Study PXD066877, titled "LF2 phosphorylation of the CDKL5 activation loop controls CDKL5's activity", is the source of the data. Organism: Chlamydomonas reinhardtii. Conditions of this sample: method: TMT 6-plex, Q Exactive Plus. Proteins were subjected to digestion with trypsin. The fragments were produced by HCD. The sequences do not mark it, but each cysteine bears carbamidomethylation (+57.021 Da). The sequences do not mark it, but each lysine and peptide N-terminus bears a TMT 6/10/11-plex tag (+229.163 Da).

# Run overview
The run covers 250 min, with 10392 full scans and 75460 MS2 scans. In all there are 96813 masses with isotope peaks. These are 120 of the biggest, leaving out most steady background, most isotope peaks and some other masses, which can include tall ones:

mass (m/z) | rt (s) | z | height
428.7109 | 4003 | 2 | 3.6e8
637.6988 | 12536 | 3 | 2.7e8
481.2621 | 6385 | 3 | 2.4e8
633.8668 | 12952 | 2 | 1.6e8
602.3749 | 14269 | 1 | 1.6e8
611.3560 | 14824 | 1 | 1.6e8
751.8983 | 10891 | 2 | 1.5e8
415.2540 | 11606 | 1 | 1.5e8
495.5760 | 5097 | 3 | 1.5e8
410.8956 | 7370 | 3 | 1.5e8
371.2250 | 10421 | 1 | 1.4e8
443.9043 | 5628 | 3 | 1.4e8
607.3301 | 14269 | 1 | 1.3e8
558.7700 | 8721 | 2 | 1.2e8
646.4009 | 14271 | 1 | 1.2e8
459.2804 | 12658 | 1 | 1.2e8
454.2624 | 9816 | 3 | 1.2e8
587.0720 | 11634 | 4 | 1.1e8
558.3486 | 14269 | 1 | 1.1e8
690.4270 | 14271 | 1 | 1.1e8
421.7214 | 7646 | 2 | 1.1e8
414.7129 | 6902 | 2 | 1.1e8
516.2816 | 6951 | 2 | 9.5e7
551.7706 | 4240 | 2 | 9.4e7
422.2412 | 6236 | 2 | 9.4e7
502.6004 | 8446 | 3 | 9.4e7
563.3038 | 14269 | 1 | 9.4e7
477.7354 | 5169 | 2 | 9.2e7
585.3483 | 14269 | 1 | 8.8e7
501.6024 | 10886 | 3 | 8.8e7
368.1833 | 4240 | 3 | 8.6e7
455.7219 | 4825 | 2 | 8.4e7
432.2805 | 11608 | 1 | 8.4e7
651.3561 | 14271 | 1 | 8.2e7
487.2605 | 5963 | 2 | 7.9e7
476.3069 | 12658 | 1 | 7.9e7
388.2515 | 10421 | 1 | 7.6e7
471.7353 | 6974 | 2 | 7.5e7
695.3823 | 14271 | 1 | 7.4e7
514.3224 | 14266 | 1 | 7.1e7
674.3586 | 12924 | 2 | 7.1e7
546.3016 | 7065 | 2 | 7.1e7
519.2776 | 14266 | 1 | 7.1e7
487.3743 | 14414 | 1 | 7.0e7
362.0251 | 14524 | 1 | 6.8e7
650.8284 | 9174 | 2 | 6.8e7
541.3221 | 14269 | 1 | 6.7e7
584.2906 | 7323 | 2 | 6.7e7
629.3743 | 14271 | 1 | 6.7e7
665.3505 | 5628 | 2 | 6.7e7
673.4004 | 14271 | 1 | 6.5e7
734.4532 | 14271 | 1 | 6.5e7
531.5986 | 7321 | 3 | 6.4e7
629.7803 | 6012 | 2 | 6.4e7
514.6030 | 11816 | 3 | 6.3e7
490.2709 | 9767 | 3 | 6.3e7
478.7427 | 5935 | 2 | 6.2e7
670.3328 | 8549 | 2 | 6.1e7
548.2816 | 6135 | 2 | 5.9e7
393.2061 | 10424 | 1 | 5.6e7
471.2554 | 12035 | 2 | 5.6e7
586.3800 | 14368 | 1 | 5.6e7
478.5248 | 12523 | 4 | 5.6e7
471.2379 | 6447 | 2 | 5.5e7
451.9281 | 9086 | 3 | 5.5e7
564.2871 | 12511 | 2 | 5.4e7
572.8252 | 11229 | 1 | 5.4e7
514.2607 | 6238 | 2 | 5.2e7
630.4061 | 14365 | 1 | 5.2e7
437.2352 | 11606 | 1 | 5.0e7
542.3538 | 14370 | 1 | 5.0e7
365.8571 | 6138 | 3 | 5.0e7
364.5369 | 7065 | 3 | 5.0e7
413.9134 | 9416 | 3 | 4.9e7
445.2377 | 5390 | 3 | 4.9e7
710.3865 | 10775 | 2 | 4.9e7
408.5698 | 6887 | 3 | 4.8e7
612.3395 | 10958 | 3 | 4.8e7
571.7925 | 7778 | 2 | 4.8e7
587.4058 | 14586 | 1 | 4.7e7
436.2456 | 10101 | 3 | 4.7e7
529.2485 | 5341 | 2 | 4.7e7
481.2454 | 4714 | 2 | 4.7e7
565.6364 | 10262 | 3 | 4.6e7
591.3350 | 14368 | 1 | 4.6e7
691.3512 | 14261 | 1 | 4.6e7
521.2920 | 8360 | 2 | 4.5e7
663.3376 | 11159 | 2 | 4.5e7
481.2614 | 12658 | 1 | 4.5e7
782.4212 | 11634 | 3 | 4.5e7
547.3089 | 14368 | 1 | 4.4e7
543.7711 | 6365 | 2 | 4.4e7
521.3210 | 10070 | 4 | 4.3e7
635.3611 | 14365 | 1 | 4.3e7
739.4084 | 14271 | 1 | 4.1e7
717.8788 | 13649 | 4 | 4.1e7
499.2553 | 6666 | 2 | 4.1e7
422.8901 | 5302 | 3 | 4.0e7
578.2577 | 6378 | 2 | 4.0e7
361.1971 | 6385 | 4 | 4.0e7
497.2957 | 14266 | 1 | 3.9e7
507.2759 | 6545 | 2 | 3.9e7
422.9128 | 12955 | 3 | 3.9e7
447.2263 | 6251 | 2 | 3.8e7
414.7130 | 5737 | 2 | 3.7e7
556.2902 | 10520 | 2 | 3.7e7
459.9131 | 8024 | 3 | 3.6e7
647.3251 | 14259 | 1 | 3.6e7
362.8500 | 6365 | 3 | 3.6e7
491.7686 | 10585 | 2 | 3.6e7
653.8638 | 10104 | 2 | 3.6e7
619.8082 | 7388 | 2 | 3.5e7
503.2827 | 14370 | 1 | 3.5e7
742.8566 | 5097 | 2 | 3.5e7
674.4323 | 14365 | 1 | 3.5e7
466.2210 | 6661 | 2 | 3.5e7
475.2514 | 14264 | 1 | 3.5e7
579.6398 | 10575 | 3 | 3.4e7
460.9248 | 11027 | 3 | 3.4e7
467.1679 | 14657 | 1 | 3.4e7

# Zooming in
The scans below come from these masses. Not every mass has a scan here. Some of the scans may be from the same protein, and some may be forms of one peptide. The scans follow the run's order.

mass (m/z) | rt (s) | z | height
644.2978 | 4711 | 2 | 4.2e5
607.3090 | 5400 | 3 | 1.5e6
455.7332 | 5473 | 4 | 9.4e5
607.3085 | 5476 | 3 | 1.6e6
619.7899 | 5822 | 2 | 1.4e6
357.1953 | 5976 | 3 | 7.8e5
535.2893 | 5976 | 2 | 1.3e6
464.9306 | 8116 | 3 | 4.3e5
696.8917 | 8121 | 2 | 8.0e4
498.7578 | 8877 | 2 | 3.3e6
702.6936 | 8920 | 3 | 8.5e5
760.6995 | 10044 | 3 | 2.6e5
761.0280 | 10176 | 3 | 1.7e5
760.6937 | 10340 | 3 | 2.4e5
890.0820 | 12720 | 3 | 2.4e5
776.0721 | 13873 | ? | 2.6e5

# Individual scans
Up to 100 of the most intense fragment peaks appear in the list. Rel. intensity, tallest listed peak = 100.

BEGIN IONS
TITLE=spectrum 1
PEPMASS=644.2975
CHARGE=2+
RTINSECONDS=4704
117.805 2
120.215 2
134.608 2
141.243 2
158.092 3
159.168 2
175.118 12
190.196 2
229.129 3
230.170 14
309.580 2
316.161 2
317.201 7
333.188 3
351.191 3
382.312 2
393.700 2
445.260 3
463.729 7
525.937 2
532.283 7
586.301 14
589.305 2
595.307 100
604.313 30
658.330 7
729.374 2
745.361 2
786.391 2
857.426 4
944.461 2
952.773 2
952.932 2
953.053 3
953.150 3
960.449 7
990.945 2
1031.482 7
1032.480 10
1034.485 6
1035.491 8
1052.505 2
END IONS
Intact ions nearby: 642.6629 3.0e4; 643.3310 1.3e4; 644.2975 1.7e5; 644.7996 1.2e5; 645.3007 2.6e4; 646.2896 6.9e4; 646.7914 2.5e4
Best candidate: SQSGS(ph)AGASAR
Probability correct: 85%
Not ruled out: SQS(ph)GSAGASAR 15%
What each peak is for the leading candidate:
m/z 158.09: y1-17
m/z 175.12: y1
m/z 229.13: y2-17
m/z 230.17: cleaved tag
m/z 316.16: y3-17
m/z 317.20: b1
m/z 333.19: y3
m/z 445.26: b2
m/z 532.28: b3
m/z 589.31: b4
m/z 595.31: prec-98^2
m/z 658.33: b5-98
m/z 729.37: b6-98
m/z 745.36: y9-98
m/z 786.39: b7-98
m/z 857.43: b8-98
m/z 944.46: b9-98

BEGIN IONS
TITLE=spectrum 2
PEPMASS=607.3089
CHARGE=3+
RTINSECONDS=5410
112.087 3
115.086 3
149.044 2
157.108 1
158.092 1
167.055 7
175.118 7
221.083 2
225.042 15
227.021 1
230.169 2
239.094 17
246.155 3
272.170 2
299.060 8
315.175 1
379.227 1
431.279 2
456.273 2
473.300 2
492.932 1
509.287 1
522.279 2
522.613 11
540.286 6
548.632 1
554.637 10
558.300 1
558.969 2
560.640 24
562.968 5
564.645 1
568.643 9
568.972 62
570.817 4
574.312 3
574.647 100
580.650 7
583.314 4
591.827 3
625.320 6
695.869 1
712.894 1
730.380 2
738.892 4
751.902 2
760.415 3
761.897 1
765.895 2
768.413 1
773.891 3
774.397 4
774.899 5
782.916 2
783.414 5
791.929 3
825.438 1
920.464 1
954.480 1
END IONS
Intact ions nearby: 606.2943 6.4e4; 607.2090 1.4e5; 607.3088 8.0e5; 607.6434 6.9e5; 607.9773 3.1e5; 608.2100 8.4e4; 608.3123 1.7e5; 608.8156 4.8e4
Best candidate: SRPGSAGPS(ph)RPQSAR
Probability correct: 45%
Not ruled out: SRPGSAGPSRPQS(ph)AR 35%; SRPGS(ph)AGPSRPQSAR 5%
What each peak is for the leading candidate:
m/z 112.09: imm(R-17)
m/z 157.11: y1-18
m/z 158.09: y1-17
m/z 175.12: y1
m/z 230.17: cleaved tag
m/z 246.16: y2
m/z 315.18: y3-18
m/z 456.27: b2-17
m/z 473.30: b2
m/z 540.29: y5-18
m/z 558.30: y5
m/z 574.65: prec-98^3
m/z 625.32: y13-98^2
m/z 738.89: b13-98^2
m/z 768.41: b6-17
m/z 783.41: y7-98
m/z 825.44: b7-17

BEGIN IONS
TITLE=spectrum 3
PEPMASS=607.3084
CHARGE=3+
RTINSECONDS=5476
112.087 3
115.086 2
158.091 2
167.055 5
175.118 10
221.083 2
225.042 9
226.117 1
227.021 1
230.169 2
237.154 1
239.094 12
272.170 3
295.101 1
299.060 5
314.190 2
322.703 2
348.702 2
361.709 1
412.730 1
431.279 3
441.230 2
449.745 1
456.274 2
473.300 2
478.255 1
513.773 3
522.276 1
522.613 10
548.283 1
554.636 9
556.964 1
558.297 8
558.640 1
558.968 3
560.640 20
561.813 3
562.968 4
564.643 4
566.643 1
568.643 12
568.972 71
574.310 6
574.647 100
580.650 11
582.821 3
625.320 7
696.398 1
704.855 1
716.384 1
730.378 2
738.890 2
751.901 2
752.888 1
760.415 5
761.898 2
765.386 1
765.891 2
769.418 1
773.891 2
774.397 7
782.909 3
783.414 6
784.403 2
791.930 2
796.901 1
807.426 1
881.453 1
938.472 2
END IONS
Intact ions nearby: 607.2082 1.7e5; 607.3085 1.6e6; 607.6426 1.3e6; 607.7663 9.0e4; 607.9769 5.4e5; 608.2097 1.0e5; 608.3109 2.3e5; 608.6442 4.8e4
Best candidate: SRPGS(ph)AGPSRPQSAR
Probability correct: 99%
What each peak is:
m/z 112.09: imm(R-17)
m/z 158.09: y1-17
m/z 175.12: y1
m/z 226.12: PQ internal
m/z 230.17: cleaved tag
m/z 237.15: b2^2
m/z 314.19: b4^2
m/z 348.70: b5-98^2
m/z 412.73: b7-98^2
m/z 441.23: y8-17^2
m/z 449.75: y8^2
m/z 456.27: b2-17
m/z 473.30: b2
m/z 478.26: y9^2
m/z 513.77: y10^2
m/z 548.28: y11-98^2
m/z 558.30: y5
m/z 574.65: prec-98^3
m/z 582.82: b10-98^2
m/z 625.32: y13-98^2
m/z 696.40: b5-98
m/z 738.89: b13-98^2
m/z 783.41: y7-18
m/z 784.40: y7-17
m/z 881.45: y8-17
m/z 938.47: y9-17

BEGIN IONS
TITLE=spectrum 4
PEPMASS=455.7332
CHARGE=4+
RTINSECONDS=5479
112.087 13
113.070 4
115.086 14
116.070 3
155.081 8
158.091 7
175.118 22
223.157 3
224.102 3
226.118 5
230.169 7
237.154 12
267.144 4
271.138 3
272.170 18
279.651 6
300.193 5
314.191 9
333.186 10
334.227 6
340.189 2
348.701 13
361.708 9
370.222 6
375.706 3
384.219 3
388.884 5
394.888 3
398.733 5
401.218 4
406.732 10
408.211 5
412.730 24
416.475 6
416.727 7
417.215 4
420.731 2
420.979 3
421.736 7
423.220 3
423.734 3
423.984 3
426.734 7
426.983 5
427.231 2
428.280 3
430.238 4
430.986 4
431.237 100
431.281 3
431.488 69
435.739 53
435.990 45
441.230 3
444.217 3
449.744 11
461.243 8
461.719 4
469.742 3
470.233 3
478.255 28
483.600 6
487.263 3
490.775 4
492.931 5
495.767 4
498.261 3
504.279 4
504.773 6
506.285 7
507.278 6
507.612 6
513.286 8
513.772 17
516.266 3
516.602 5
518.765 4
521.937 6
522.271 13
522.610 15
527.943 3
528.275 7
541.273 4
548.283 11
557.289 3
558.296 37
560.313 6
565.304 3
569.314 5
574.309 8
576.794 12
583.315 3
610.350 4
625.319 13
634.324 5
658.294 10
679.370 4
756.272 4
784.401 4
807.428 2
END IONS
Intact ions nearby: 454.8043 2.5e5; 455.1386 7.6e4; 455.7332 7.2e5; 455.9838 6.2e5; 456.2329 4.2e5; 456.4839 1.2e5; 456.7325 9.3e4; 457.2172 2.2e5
Same neutral mass as scan 3, in a different charge state and at about the same time. The peaks in common include scan 3's b2^2, b4^2, y1, y5, y8^2, y9^2 and y10^2.
Best candidate: SRPGS(ph)AGPSRPQSAR
Probability correct: 99%
What each peak is:
m/z 112.09: imm(R-17)
m/z 155.08: PG internal
m/z 158.09: y1-17
m/z 175.12: y1
m/z 226.12: PQ internal
m/z 230.17: cleaved tag
m/z 237.15: b2^2
m/z 271.14: y5-17^2
m/z 279.65: y5^2
m/z 314.19: b4^2
m/z 333.19: y3
m/z 348.70: b5-98^2
m/z 384.22: b6-98^2
m/z 401.22: y7^2
m/z 412.73: b7-98^2
m/z 431.24: prec-98^4
m/z 431.49: prec-98^4 13C
m/z 441.23: y8-17^2
m/z 444.22: y4-17
m/z 449.74: y8^2
m/z 461.24: y4
m/z 461.72: b7^2
m/z 469.74: y9-17^2
m/z 478.26: y9^2
m/z 504.77: b9-98^2
m/z 513.77: y10^2
m/z 541.27: y5-17
m/z 548.28: y11-98^2
m/z 558.30: y5
m/z 576.79: y12-98^2
m/z 610.35: b4-17
m/z 625.32: y13-98^2
m/z 784.40: y7-17

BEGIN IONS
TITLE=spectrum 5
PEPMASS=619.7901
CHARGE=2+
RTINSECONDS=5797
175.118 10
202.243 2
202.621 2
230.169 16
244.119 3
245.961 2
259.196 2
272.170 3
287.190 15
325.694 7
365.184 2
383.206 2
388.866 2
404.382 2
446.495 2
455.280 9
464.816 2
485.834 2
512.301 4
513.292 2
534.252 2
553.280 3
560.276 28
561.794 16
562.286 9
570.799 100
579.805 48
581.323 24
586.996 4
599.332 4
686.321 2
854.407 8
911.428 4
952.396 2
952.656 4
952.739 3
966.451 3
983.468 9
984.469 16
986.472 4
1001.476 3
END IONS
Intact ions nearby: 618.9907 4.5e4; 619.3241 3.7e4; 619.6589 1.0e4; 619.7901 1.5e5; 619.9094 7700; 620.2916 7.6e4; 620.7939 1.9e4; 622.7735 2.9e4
Best candidate: GPAGS(ph)PSNSR
Probability correct: 85%
Not ruled out: GPAGSPS(ph)NSR 5%
What each peak is for the leading candidate:
m/z 175.12: y1
m/z 230.17: cleaved tag
m/z 259.20: a1
m/z 287.19: b1
m/z 455.28: b3
m/z 512.30: b4
m/z 560.28: y5
m/z 570.80: prec-98^2
m/z 581.32: b5-98
m/z 686.32: y7-98
m/z 854.41: y9-98

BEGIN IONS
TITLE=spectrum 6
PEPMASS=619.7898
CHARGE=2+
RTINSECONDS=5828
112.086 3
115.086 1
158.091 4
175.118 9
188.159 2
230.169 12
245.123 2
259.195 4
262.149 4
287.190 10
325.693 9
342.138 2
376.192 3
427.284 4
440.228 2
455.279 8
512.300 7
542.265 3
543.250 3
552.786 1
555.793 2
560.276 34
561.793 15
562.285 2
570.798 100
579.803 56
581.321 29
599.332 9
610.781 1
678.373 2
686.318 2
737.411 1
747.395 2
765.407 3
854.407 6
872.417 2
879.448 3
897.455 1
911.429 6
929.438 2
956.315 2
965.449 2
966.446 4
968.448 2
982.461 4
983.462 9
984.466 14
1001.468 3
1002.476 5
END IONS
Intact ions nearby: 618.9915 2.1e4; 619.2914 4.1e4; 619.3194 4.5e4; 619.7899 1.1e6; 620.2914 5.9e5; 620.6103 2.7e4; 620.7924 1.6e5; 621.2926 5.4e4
The same precursor as scan 5. Shared peaks include that scan's b1, b3, b4, y1 and y5.
Best candidate: GPAGS(ph)PSNSR
Probability correct: 98%
What each peak is:
m/z 112.09: imm(R-17)
m/z 158.09: y1-17
m/z 175.12: y1
m/z 230.17: cleaved tag
m/z 245.12: y2-17
m/z 259.20: a1
m/z 262.15: y2
m/z 287.19: b1
m/z 376.19: y3
m/z 427.28: a3
m/z 455.28: b3
m/z 512.30: b4
m/z 542.27: y5-18
m/z 543.25: y5-17
m/z 560.28: y5
m/z 570.80: prec-98^2
m/z 581.32: b5-98
m/z 610.78: prec-18^2
m/z 678.37: b6-98
m/z 686.32: y7-98
m/z 765.41: b7-98
m/z 854.41: y9-98
m/z 879.45: b8-98

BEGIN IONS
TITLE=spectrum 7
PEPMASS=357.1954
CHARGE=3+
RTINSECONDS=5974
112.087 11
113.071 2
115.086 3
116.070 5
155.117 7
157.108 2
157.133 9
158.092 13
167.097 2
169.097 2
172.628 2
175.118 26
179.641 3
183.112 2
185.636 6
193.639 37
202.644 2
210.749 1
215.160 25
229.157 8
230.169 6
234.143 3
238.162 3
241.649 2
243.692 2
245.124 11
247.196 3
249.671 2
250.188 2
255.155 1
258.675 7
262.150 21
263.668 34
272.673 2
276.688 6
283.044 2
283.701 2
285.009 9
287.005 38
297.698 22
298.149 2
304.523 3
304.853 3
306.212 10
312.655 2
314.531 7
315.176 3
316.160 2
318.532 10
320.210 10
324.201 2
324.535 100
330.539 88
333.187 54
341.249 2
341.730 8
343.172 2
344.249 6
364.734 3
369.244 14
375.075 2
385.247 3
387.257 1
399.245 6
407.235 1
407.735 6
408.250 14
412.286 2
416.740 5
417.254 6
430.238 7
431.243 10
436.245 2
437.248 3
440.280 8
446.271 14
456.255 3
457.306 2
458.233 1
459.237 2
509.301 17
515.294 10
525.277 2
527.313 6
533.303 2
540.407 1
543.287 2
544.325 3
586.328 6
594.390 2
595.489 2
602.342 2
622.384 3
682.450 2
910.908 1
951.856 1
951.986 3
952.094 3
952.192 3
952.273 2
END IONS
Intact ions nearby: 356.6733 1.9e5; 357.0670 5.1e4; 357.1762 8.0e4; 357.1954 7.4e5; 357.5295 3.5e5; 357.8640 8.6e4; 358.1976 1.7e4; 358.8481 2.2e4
Best candidate: RAS(ph)LASR
Probability correct: 90%
What each peak is:
m/z 112.09: imm(R-17)
m/z 157.11: y1-18
m/z 158.09: y1-17
m/z 167.10: y3^2
m/z 175.12: y1
m/z 193.64: b1^2
m/z 229.16: b2^2
m/z 230.17: cleaved tag
m/z 245.12: y2-17
m/z 262.15: y2
m/z 263.67: b3-98^2
m/z 312.66: b3^2
m/z 315.18: y3-18
m/z 316.16: y3-17
m/z 320.21: b4-98^2
m/z 324.54: prec-98^3
m/z 333.19: y3
m/z 399.25: b6-98^2
m/z 440.28: b2-17
m/z 446.27: y4
m/z 457.31: b2
m/z 515.29: y5-98
m/z 586.33: y6-98

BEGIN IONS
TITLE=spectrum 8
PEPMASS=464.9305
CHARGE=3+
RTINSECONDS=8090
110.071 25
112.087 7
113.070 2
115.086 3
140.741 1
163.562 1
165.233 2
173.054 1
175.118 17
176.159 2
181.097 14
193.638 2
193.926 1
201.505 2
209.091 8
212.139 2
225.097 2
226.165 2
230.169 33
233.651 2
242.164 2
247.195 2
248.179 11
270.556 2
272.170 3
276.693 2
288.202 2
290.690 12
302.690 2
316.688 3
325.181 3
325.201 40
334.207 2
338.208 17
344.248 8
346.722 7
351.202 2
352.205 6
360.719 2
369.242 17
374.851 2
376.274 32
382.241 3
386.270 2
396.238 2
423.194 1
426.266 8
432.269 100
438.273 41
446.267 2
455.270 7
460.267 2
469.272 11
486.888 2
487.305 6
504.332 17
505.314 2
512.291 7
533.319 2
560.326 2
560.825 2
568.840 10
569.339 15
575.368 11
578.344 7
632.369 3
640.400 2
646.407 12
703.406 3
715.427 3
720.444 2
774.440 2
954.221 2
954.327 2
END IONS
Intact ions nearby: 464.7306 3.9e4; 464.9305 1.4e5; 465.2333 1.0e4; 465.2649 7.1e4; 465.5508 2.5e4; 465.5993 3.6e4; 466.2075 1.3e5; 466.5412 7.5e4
Best candidate: RPPS(ph)AAQK
Probability correct: 98%
What each peak is:
m/z 112.09: imm(R-17)
m/z 193.64: b1^2
m/z 230.17: cleaved tag
m/z 233.65: b2-17^2
m/z 242.16: b2^2
m/z 290.69: b3^2
m/z 325.20: b4-98^2
m/z 360.72: b5-98^2
m/z 376.27: y1
m/z 386.27: b1
m/z 396.24: b6-98^2
m/z 432.27: prec-98^3
m/z 455.27: y7-98^2
m/z 460.27: b7-98^2
m/z 487.31: y2-17
m/z 504.33: y2
m/z 575.37: y3
m/z 646.41: y4
m/z 715.43: y5-98

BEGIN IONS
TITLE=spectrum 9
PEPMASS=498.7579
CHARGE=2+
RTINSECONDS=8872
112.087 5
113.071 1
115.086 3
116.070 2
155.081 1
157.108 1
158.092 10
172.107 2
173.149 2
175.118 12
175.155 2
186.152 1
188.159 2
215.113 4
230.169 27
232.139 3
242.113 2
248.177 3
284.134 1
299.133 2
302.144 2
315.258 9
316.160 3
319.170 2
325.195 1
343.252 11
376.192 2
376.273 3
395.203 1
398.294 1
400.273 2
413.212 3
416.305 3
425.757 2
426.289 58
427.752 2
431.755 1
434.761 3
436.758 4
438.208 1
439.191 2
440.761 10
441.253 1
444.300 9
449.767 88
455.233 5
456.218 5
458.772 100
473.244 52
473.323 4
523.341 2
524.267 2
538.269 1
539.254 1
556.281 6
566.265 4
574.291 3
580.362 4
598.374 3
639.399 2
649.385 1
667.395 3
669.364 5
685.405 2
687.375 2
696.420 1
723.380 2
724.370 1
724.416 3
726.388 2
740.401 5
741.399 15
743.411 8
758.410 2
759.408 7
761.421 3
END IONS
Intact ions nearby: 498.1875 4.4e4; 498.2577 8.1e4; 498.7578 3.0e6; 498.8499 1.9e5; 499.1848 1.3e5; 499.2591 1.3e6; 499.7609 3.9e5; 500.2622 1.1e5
Best candidate: LT(ph)PGSGR
Probability correct: 99%
What each peak is:
m/z 112.09: imm(R-17)
m/z 155.08: PG internal
m/z 157.11: y1-18
m/z 158.09: y1-17
m/z 175.12: y1
m/z 215.11: y2-17
m/z 230.17: cleaved tag
m/z 232.14: y2
m/z 242.11: PGS internal
m/z 299.13: PGSG internal
m/z 302.14: y3-17
m/z 315.26: a1
m/z 319.17: y3
m/z 343.25: b1
m/z 376.19: y4
m/z 426.29: b2-98
m/z 449.77: prec-98^2
m/z 455.23: y5-18
m/z 456.22: y5-17
m/z 473.24: y5
m/z 523.34: b3-98
m/z 524.27: b2
m/z 556.28: y6-98
m/z 580.36: b4-98
m/z 667.40: b5-98
m/z 724.42: b6-98

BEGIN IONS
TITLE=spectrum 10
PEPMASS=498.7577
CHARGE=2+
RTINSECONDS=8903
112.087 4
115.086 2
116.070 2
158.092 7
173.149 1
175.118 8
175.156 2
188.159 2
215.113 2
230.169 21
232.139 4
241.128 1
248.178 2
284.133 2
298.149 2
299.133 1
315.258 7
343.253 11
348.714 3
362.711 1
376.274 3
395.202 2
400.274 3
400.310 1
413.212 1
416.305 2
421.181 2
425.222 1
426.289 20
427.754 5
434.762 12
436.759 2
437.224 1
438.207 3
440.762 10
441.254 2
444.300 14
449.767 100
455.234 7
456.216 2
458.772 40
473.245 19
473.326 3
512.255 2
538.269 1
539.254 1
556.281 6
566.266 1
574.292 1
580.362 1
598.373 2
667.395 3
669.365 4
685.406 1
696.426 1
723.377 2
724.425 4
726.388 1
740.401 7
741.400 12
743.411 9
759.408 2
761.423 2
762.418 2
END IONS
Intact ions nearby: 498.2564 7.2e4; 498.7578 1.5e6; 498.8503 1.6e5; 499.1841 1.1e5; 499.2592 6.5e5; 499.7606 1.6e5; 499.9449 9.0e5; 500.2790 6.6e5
Same precursor as scan 9. Recurring here: scan 9's b1, y1, y2 and y5.
Best candidate: LT(ph)PGSGR
Probability correct: 90%
Not ruled out: LTPGS(ph)GR 5%
What each peak is for the leading candidate:
m/z 112.09: imm(R-17)
m/z 158.09: y1-17
m/z 175.12: y1
m/z 215.11: y2-17
m/z 230.17: cleaved tag
m/z 232.14: y2
m/z 299.13: PGSG internal
m/z 315.26: a1
m/z 343.25: b1
m/z 426.29: b2-98
m/z 449.77: prec-98^2
m/z 455.23: y5-18
m/z 456.22: y5-17
m/z 473.25: y5
m/z 556.28: y6-98
m/z 580.36: b4-98
m/z 667.40: b5-98
m/z 724.43: b6-98

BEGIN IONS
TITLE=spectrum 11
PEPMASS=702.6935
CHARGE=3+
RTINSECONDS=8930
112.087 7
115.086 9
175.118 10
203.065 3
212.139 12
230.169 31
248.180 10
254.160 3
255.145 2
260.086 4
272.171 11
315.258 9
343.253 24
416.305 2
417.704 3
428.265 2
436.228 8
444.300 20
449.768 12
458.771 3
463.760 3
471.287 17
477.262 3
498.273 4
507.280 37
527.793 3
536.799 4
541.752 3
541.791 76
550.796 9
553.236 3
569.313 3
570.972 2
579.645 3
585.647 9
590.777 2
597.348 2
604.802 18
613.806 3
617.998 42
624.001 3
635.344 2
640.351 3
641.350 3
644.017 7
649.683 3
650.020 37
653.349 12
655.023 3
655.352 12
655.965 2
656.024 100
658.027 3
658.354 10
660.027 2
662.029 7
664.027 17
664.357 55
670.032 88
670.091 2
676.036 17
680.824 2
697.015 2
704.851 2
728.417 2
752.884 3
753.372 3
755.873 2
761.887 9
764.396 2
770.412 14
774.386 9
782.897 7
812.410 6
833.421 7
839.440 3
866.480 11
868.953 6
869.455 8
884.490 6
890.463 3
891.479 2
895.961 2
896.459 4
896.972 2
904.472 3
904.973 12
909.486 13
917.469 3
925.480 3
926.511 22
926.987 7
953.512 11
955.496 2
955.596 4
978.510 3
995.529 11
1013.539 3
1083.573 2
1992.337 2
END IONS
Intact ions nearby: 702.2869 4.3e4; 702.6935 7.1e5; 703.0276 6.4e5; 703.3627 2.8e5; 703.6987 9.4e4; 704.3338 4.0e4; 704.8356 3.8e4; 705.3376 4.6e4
Best candidate: LTPGSGRDS(ph)PTAASARPR
Probability correct: 99%
What each peak is:
m/z 112.09: imm(R-17)
m/z 175.12: y1
m/z 230.17: cleaved tag
m/z 254.16: y2-18
m/z 255.15: y2-17
m/z 272.17: y2
m/z 315.26: a1
m/z 343.25: b1
m/z 416.31: a2
m/z 444.30: b2
m/z 449.77: b7^2
m/z 463.76: y9^2
m/z 498.27: b8-18^2
m/z 507.28: b8^2
m/z 541.79: b9-98^2
m/z 569.31: y5-17
m/z 590.78: b9^2
m/z 640.35: y6-17
m/z 670.03: prec-98^3
m/z 680.82: b11-18^2
m/z 697.02: prec-17^3
m/z 728.42: y7
m/z 782.90: y16-98^2
m/z 833.42: y17-98^2
m/z 909.49: y9-17
m/z 926.51: y9

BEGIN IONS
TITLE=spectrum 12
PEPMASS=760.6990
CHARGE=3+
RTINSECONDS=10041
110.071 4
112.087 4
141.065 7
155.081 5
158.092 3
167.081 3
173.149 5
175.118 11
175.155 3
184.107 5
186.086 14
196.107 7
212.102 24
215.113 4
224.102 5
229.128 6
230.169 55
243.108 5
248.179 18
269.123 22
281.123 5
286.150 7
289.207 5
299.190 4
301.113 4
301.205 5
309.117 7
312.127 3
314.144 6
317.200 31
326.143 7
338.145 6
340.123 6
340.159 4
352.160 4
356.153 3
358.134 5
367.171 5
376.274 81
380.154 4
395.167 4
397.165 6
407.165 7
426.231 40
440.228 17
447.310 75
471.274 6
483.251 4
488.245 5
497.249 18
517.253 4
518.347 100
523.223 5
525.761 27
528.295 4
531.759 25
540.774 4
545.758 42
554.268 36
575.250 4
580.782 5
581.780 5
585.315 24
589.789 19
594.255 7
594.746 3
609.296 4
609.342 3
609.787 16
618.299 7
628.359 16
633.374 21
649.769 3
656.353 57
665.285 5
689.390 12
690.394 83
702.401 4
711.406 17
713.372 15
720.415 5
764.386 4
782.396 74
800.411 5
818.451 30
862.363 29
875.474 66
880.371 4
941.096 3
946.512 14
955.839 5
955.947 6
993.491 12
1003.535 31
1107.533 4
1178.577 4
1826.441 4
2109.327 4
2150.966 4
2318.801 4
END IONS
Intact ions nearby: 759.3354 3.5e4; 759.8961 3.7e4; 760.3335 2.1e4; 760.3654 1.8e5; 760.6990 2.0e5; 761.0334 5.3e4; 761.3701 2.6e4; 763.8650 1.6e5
Best candidate: SPGGGAGS(ph)PNGGAGAGGAGDAAK selected as M+1
Probability correct: 99%
What each peak is:
m/z 155.08: PG internal
m/z 184.11: PN-28 internal
m/z 186.09: GGA internal
m/z 212.10: PN internal
m/z 230.17: cleaved tag
m/z 243.11: GGGA internal
m/z 269.12: PNG internal
m/z 289.21: a1
m/z 301.11: GAGD internal
m/z 317.20: b1
m/z 326.14: PNGG internal
m/z 340.16: PGGGA internal
m/z 376.27: y1
m/z 447.31: y2
m/z 471.27: b3
m/z 518.35: y3
m/z 528.30: b4
m/z 585.32: b5
m/z 628.36: a6
m/z 633.37: y4
m/z 656.35: b6
m/z 690.39: y5
m/z 713.37: b7
m/z 782.40: b8-98
m/z 818.45: y7
m/z 862.36: b8-18
m/z 875.47: y8
m/z 880.37: b8
m/z 946.51: y9
m/z 993.49: b10-98
m/z 1003.54: y10
m/z 1107.53: b12-98
m/z 1178.58: b13-98

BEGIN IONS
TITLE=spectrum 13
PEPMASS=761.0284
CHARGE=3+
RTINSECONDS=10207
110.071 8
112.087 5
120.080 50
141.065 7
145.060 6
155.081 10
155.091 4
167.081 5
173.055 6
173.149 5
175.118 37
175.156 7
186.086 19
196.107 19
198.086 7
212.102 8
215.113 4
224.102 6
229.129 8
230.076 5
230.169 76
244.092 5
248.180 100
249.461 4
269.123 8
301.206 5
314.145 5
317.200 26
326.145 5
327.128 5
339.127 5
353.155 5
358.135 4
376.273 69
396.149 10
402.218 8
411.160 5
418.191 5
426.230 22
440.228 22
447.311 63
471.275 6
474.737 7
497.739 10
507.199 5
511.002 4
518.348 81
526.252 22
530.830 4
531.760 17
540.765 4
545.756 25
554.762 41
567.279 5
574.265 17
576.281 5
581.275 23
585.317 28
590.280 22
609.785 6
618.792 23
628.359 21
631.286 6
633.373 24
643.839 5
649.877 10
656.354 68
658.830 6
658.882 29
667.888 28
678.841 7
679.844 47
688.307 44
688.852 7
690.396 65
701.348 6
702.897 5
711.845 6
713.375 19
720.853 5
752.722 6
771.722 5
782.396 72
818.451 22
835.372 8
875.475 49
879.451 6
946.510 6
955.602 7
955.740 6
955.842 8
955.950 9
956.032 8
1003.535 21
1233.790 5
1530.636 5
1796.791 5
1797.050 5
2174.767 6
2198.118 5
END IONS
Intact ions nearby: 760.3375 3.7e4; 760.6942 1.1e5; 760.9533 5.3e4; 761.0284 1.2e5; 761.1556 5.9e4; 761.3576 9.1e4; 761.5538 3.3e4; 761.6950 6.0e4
Best candidate: SPGGGAGS(ph)PN(deam)GGAGAGGAGDAAK selected as M+1
Probability correct: 90%
What each peak is:
m/z 186.09: GGA internal
m/z 212.10: PGG internal
m/z 230.08: N(deam)GG internal
m/z 230.17: cleaved tag
m/z 244.09: AGD internal
m/z 269.12: PGGG internal
m/z 317.20: b1
m/z 327.13: PN(deam)GG internal
m/z 376.27: y1
m/z 447.31: y2
m/z 471.28: b3
m/z 518.35: y3
m/z 585.32: b5
m/z 628.36: a6
m/z 633.37: y4
m/z 656.35: b6
m/z 690.40: y5
m/z 713.38: b7
m/z 782.40: b8-98
m/z 818.45: y7
m/z 875.48: y8
m/z 879.45: b9-98
m/z 946.51: y9
m/z 1003.54: y10

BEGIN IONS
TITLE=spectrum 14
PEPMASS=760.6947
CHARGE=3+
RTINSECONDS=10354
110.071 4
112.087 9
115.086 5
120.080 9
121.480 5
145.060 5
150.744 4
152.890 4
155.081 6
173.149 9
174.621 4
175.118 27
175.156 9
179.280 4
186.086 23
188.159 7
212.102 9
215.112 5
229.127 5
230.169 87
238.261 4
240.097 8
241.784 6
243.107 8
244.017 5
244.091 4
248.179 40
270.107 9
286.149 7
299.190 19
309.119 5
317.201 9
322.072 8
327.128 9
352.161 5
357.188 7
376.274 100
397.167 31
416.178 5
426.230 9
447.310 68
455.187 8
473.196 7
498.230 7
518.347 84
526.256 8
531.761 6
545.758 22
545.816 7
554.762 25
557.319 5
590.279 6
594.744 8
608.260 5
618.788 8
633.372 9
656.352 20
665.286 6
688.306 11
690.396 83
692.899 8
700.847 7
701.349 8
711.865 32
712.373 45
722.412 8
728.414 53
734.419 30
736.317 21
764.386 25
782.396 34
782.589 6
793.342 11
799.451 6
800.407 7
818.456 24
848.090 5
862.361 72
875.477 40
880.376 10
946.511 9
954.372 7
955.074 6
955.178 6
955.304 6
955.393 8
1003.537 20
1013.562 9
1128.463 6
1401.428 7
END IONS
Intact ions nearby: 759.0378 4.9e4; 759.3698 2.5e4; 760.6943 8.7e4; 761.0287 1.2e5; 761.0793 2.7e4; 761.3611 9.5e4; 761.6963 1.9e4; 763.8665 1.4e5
Best candidate: S(ph)PGGGAGSPN(deam)GGAGAGGAGDAAK
Probability correct: 90%
What each peak is:
m/z 145.06: GS internal
m/z 155.08: PG internal
m/z 186.09: GGA internal
m/z 212.10: PGG internal
m/z 230.17: cleaved tag
m/z 243.11: GGGA internal
m/z 244.09: AGD internal
m/z 270.11: PN(deam)G internal
m/z 327.13: PN(deam)GG internal
m/z 376.27: y1
m/z 397.17: b1
m/z 447.31: y2
m/z 455.19: PN(deam)GGAG internal
m/z 518.35: y3
m/z 608.26: b4
m/z 633.37: y4
m/z 665.29: b5
m/z 690.40: y5
m/z 700.85: y15^2
m/z 701.35: y15^2 13C
m/z 736.32: b6
m/z 782.40: b8-98
m/z 793.34: b7
m/z 818.46: y7
m/z 862.36: b8-18
m/z 875.48: y8
m/z 880.38: b8
m/z 946.51: y9
m/z 1003.54: y10

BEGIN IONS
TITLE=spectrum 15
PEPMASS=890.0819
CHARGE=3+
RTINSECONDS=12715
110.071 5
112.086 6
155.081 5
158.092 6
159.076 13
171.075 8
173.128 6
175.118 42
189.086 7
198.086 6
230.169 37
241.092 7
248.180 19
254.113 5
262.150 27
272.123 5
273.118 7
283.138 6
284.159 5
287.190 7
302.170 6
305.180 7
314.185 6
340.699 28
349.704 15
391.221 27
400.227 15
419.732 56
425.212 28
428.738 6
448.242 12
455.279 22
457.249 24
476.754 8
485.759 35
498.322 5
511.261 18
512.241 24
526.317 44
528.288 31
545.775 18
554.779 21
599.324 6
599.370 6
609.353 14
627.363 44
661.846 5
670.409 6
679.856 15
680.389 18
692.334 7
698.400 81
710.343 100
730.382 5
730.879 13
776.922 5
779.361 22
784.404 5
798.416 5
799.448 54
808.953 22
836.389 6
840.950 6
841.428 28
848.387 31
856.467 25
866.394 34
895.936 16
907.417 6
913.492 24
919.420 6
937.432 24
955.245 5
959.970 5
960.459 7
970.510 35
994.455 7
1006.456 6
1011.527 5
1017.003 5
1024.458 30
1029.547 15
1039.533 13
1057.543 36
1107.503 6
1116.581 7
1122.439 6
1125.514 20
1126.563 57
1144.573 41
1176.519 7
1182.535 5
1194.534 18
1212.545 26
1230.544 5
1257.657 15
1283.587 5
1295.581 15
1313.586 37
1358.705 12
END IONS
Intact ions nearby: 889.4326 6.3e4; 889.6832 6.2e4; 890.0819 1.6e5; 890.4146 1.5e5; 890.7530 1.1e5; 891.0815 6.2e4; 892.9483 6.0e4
Best candidate: GPAATATGGGSSITSTSASS(ph)PTSYSR
Probability correct: 95%
What each peak is:
m/z 112.09: imm(R-17)
m/z 158.09: y1-17
m/z 159.08: TG internal
m/z 171.08: TS-18 internal
m/z 175.12: y1
m/z 189.09: TS internal
m/z 230.17: cleaved tag
m/z 262.15: y2
m/z 273.12: TGGG internal
m/z 284.16: SIT-18 internal
m/z 287.19: b1
m/z 302.17: SIT internal
m/z 425.21: y3
m/z 455.28: b3
m/z 498.32: a4
m/z 512.24: y4
m/z 526.32: b4
m/z 599.37: a5
m/z 609.35: b5-18
m/z 627.36: b5
m/z 670.41: a6
m/z 680.39: b6-18
m/z 692.33: y6-18
m/z 698.40: b6
m/z 710.34: y6
m/z 779.36: y7-98
m/z 799.45: b7
m/z 856.47: b8
m/z 866.39: y8-98
m/z 913.49: b9
m/z 937.43: y9-98
m/z 970.51: b10
m/z 1024.46: y10-98
m/z 1029.55: a11
m/z 1039.53: b11-18
m/z 1057.54: b11
m/z 1116.58: a12
m/z 1122.44: y10
m/z 1125.51: y11-98
m/z 1126.56: b12-18
m/z 1144.57: b12
m/z 1212.55: y12-98
m/z 1257.66: b13
m/z 1313.59: y13-98
m/z 1358.71: b14

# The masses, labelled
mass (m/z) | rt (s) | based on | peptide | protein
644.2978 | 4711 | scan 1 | SQSGS(ph)AGASAR (site uncertain) | Uncharacterized protein (A0A2K3CQC1)
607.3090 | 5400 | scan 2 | SRPGSAGPS(ph)RPQSAR (site uncertain) | Uncharacterized protein (A0A2K3DGY1)
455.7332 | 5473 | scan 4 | SRPGS(ph)AGPSRPQSAR | Uncharacterized protein (A0A2K3DGY1)
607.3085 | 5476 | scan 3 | SRPGS(ph)AGPSRPQSAR | Uncharacterized protein (A0A2K3DGY1)
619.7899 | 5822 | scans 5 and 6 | GPAGS(ph)PSNSR | Uncharacterized protein (A0A2K3DGY1)
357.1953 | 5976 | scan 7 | RAS(ph)LASR | FAP73
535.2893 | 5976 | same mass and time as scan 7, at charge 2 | RAS(ph)LASR | FAP73
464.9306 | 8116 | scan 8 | RPPS(ph)AAQK | Uncharacterized protein (A0A2K3CQC1)
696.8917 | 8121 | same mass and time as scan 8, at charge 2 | RPPS(ph)AAQK | Uncharacterized protein (A0A2K3CQC1)
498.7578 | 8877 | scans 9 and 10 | LT(ph)PGSGR | Uncharacterized protein (A0A2K3DGY1)
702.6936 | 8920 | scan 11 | LTPGSGRDS(ph)PTAASARPR | Uncharacterized protein (A0A2K3DGY1)
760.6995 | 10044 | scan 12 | SPGGGAGS(ph)PNGGAGAGGAGDAAK selected as M+1 | Uncharacterized protein (A0A2K3DGY1)
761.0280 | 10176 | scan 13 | SPGGGAGS(ph)PN(deam)GGAGAGGAGDAAK selected as M+1 | Uncharacterized protein (A0A2K3DGY1)
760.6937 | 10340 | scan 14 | S(ph)PGGGAGSPN(deam)GGAGAGGAGDAAK | Uncharacterized protein (A0A2K3DGY1)
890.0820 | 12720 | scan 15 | GPAATATGGGSSITSTSASS(ph)PTSYSR | Uncharacterized protein (A0A2K3DGY1)
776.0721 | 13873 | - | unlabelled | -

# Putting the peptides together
- Scans 1 and 8: 2 peptides of Uncharacterized protein (CHLRE_17g720800v5, A0A2K3CQC1). These scans cover residues 960-967 and 985-995 of its 1015 residues.
- Scans 2, 3, 4, 5, 6, 9, 10, 11, 12, 13, 14 and 15: 6 peptides of Uncharacterized protein (CHLRE_08g367250v5, A0A2K3DGY1). These scans cover residues 38-55, 660-669, 753-775, 906-920 and 1051-1076 of its 1631 residues.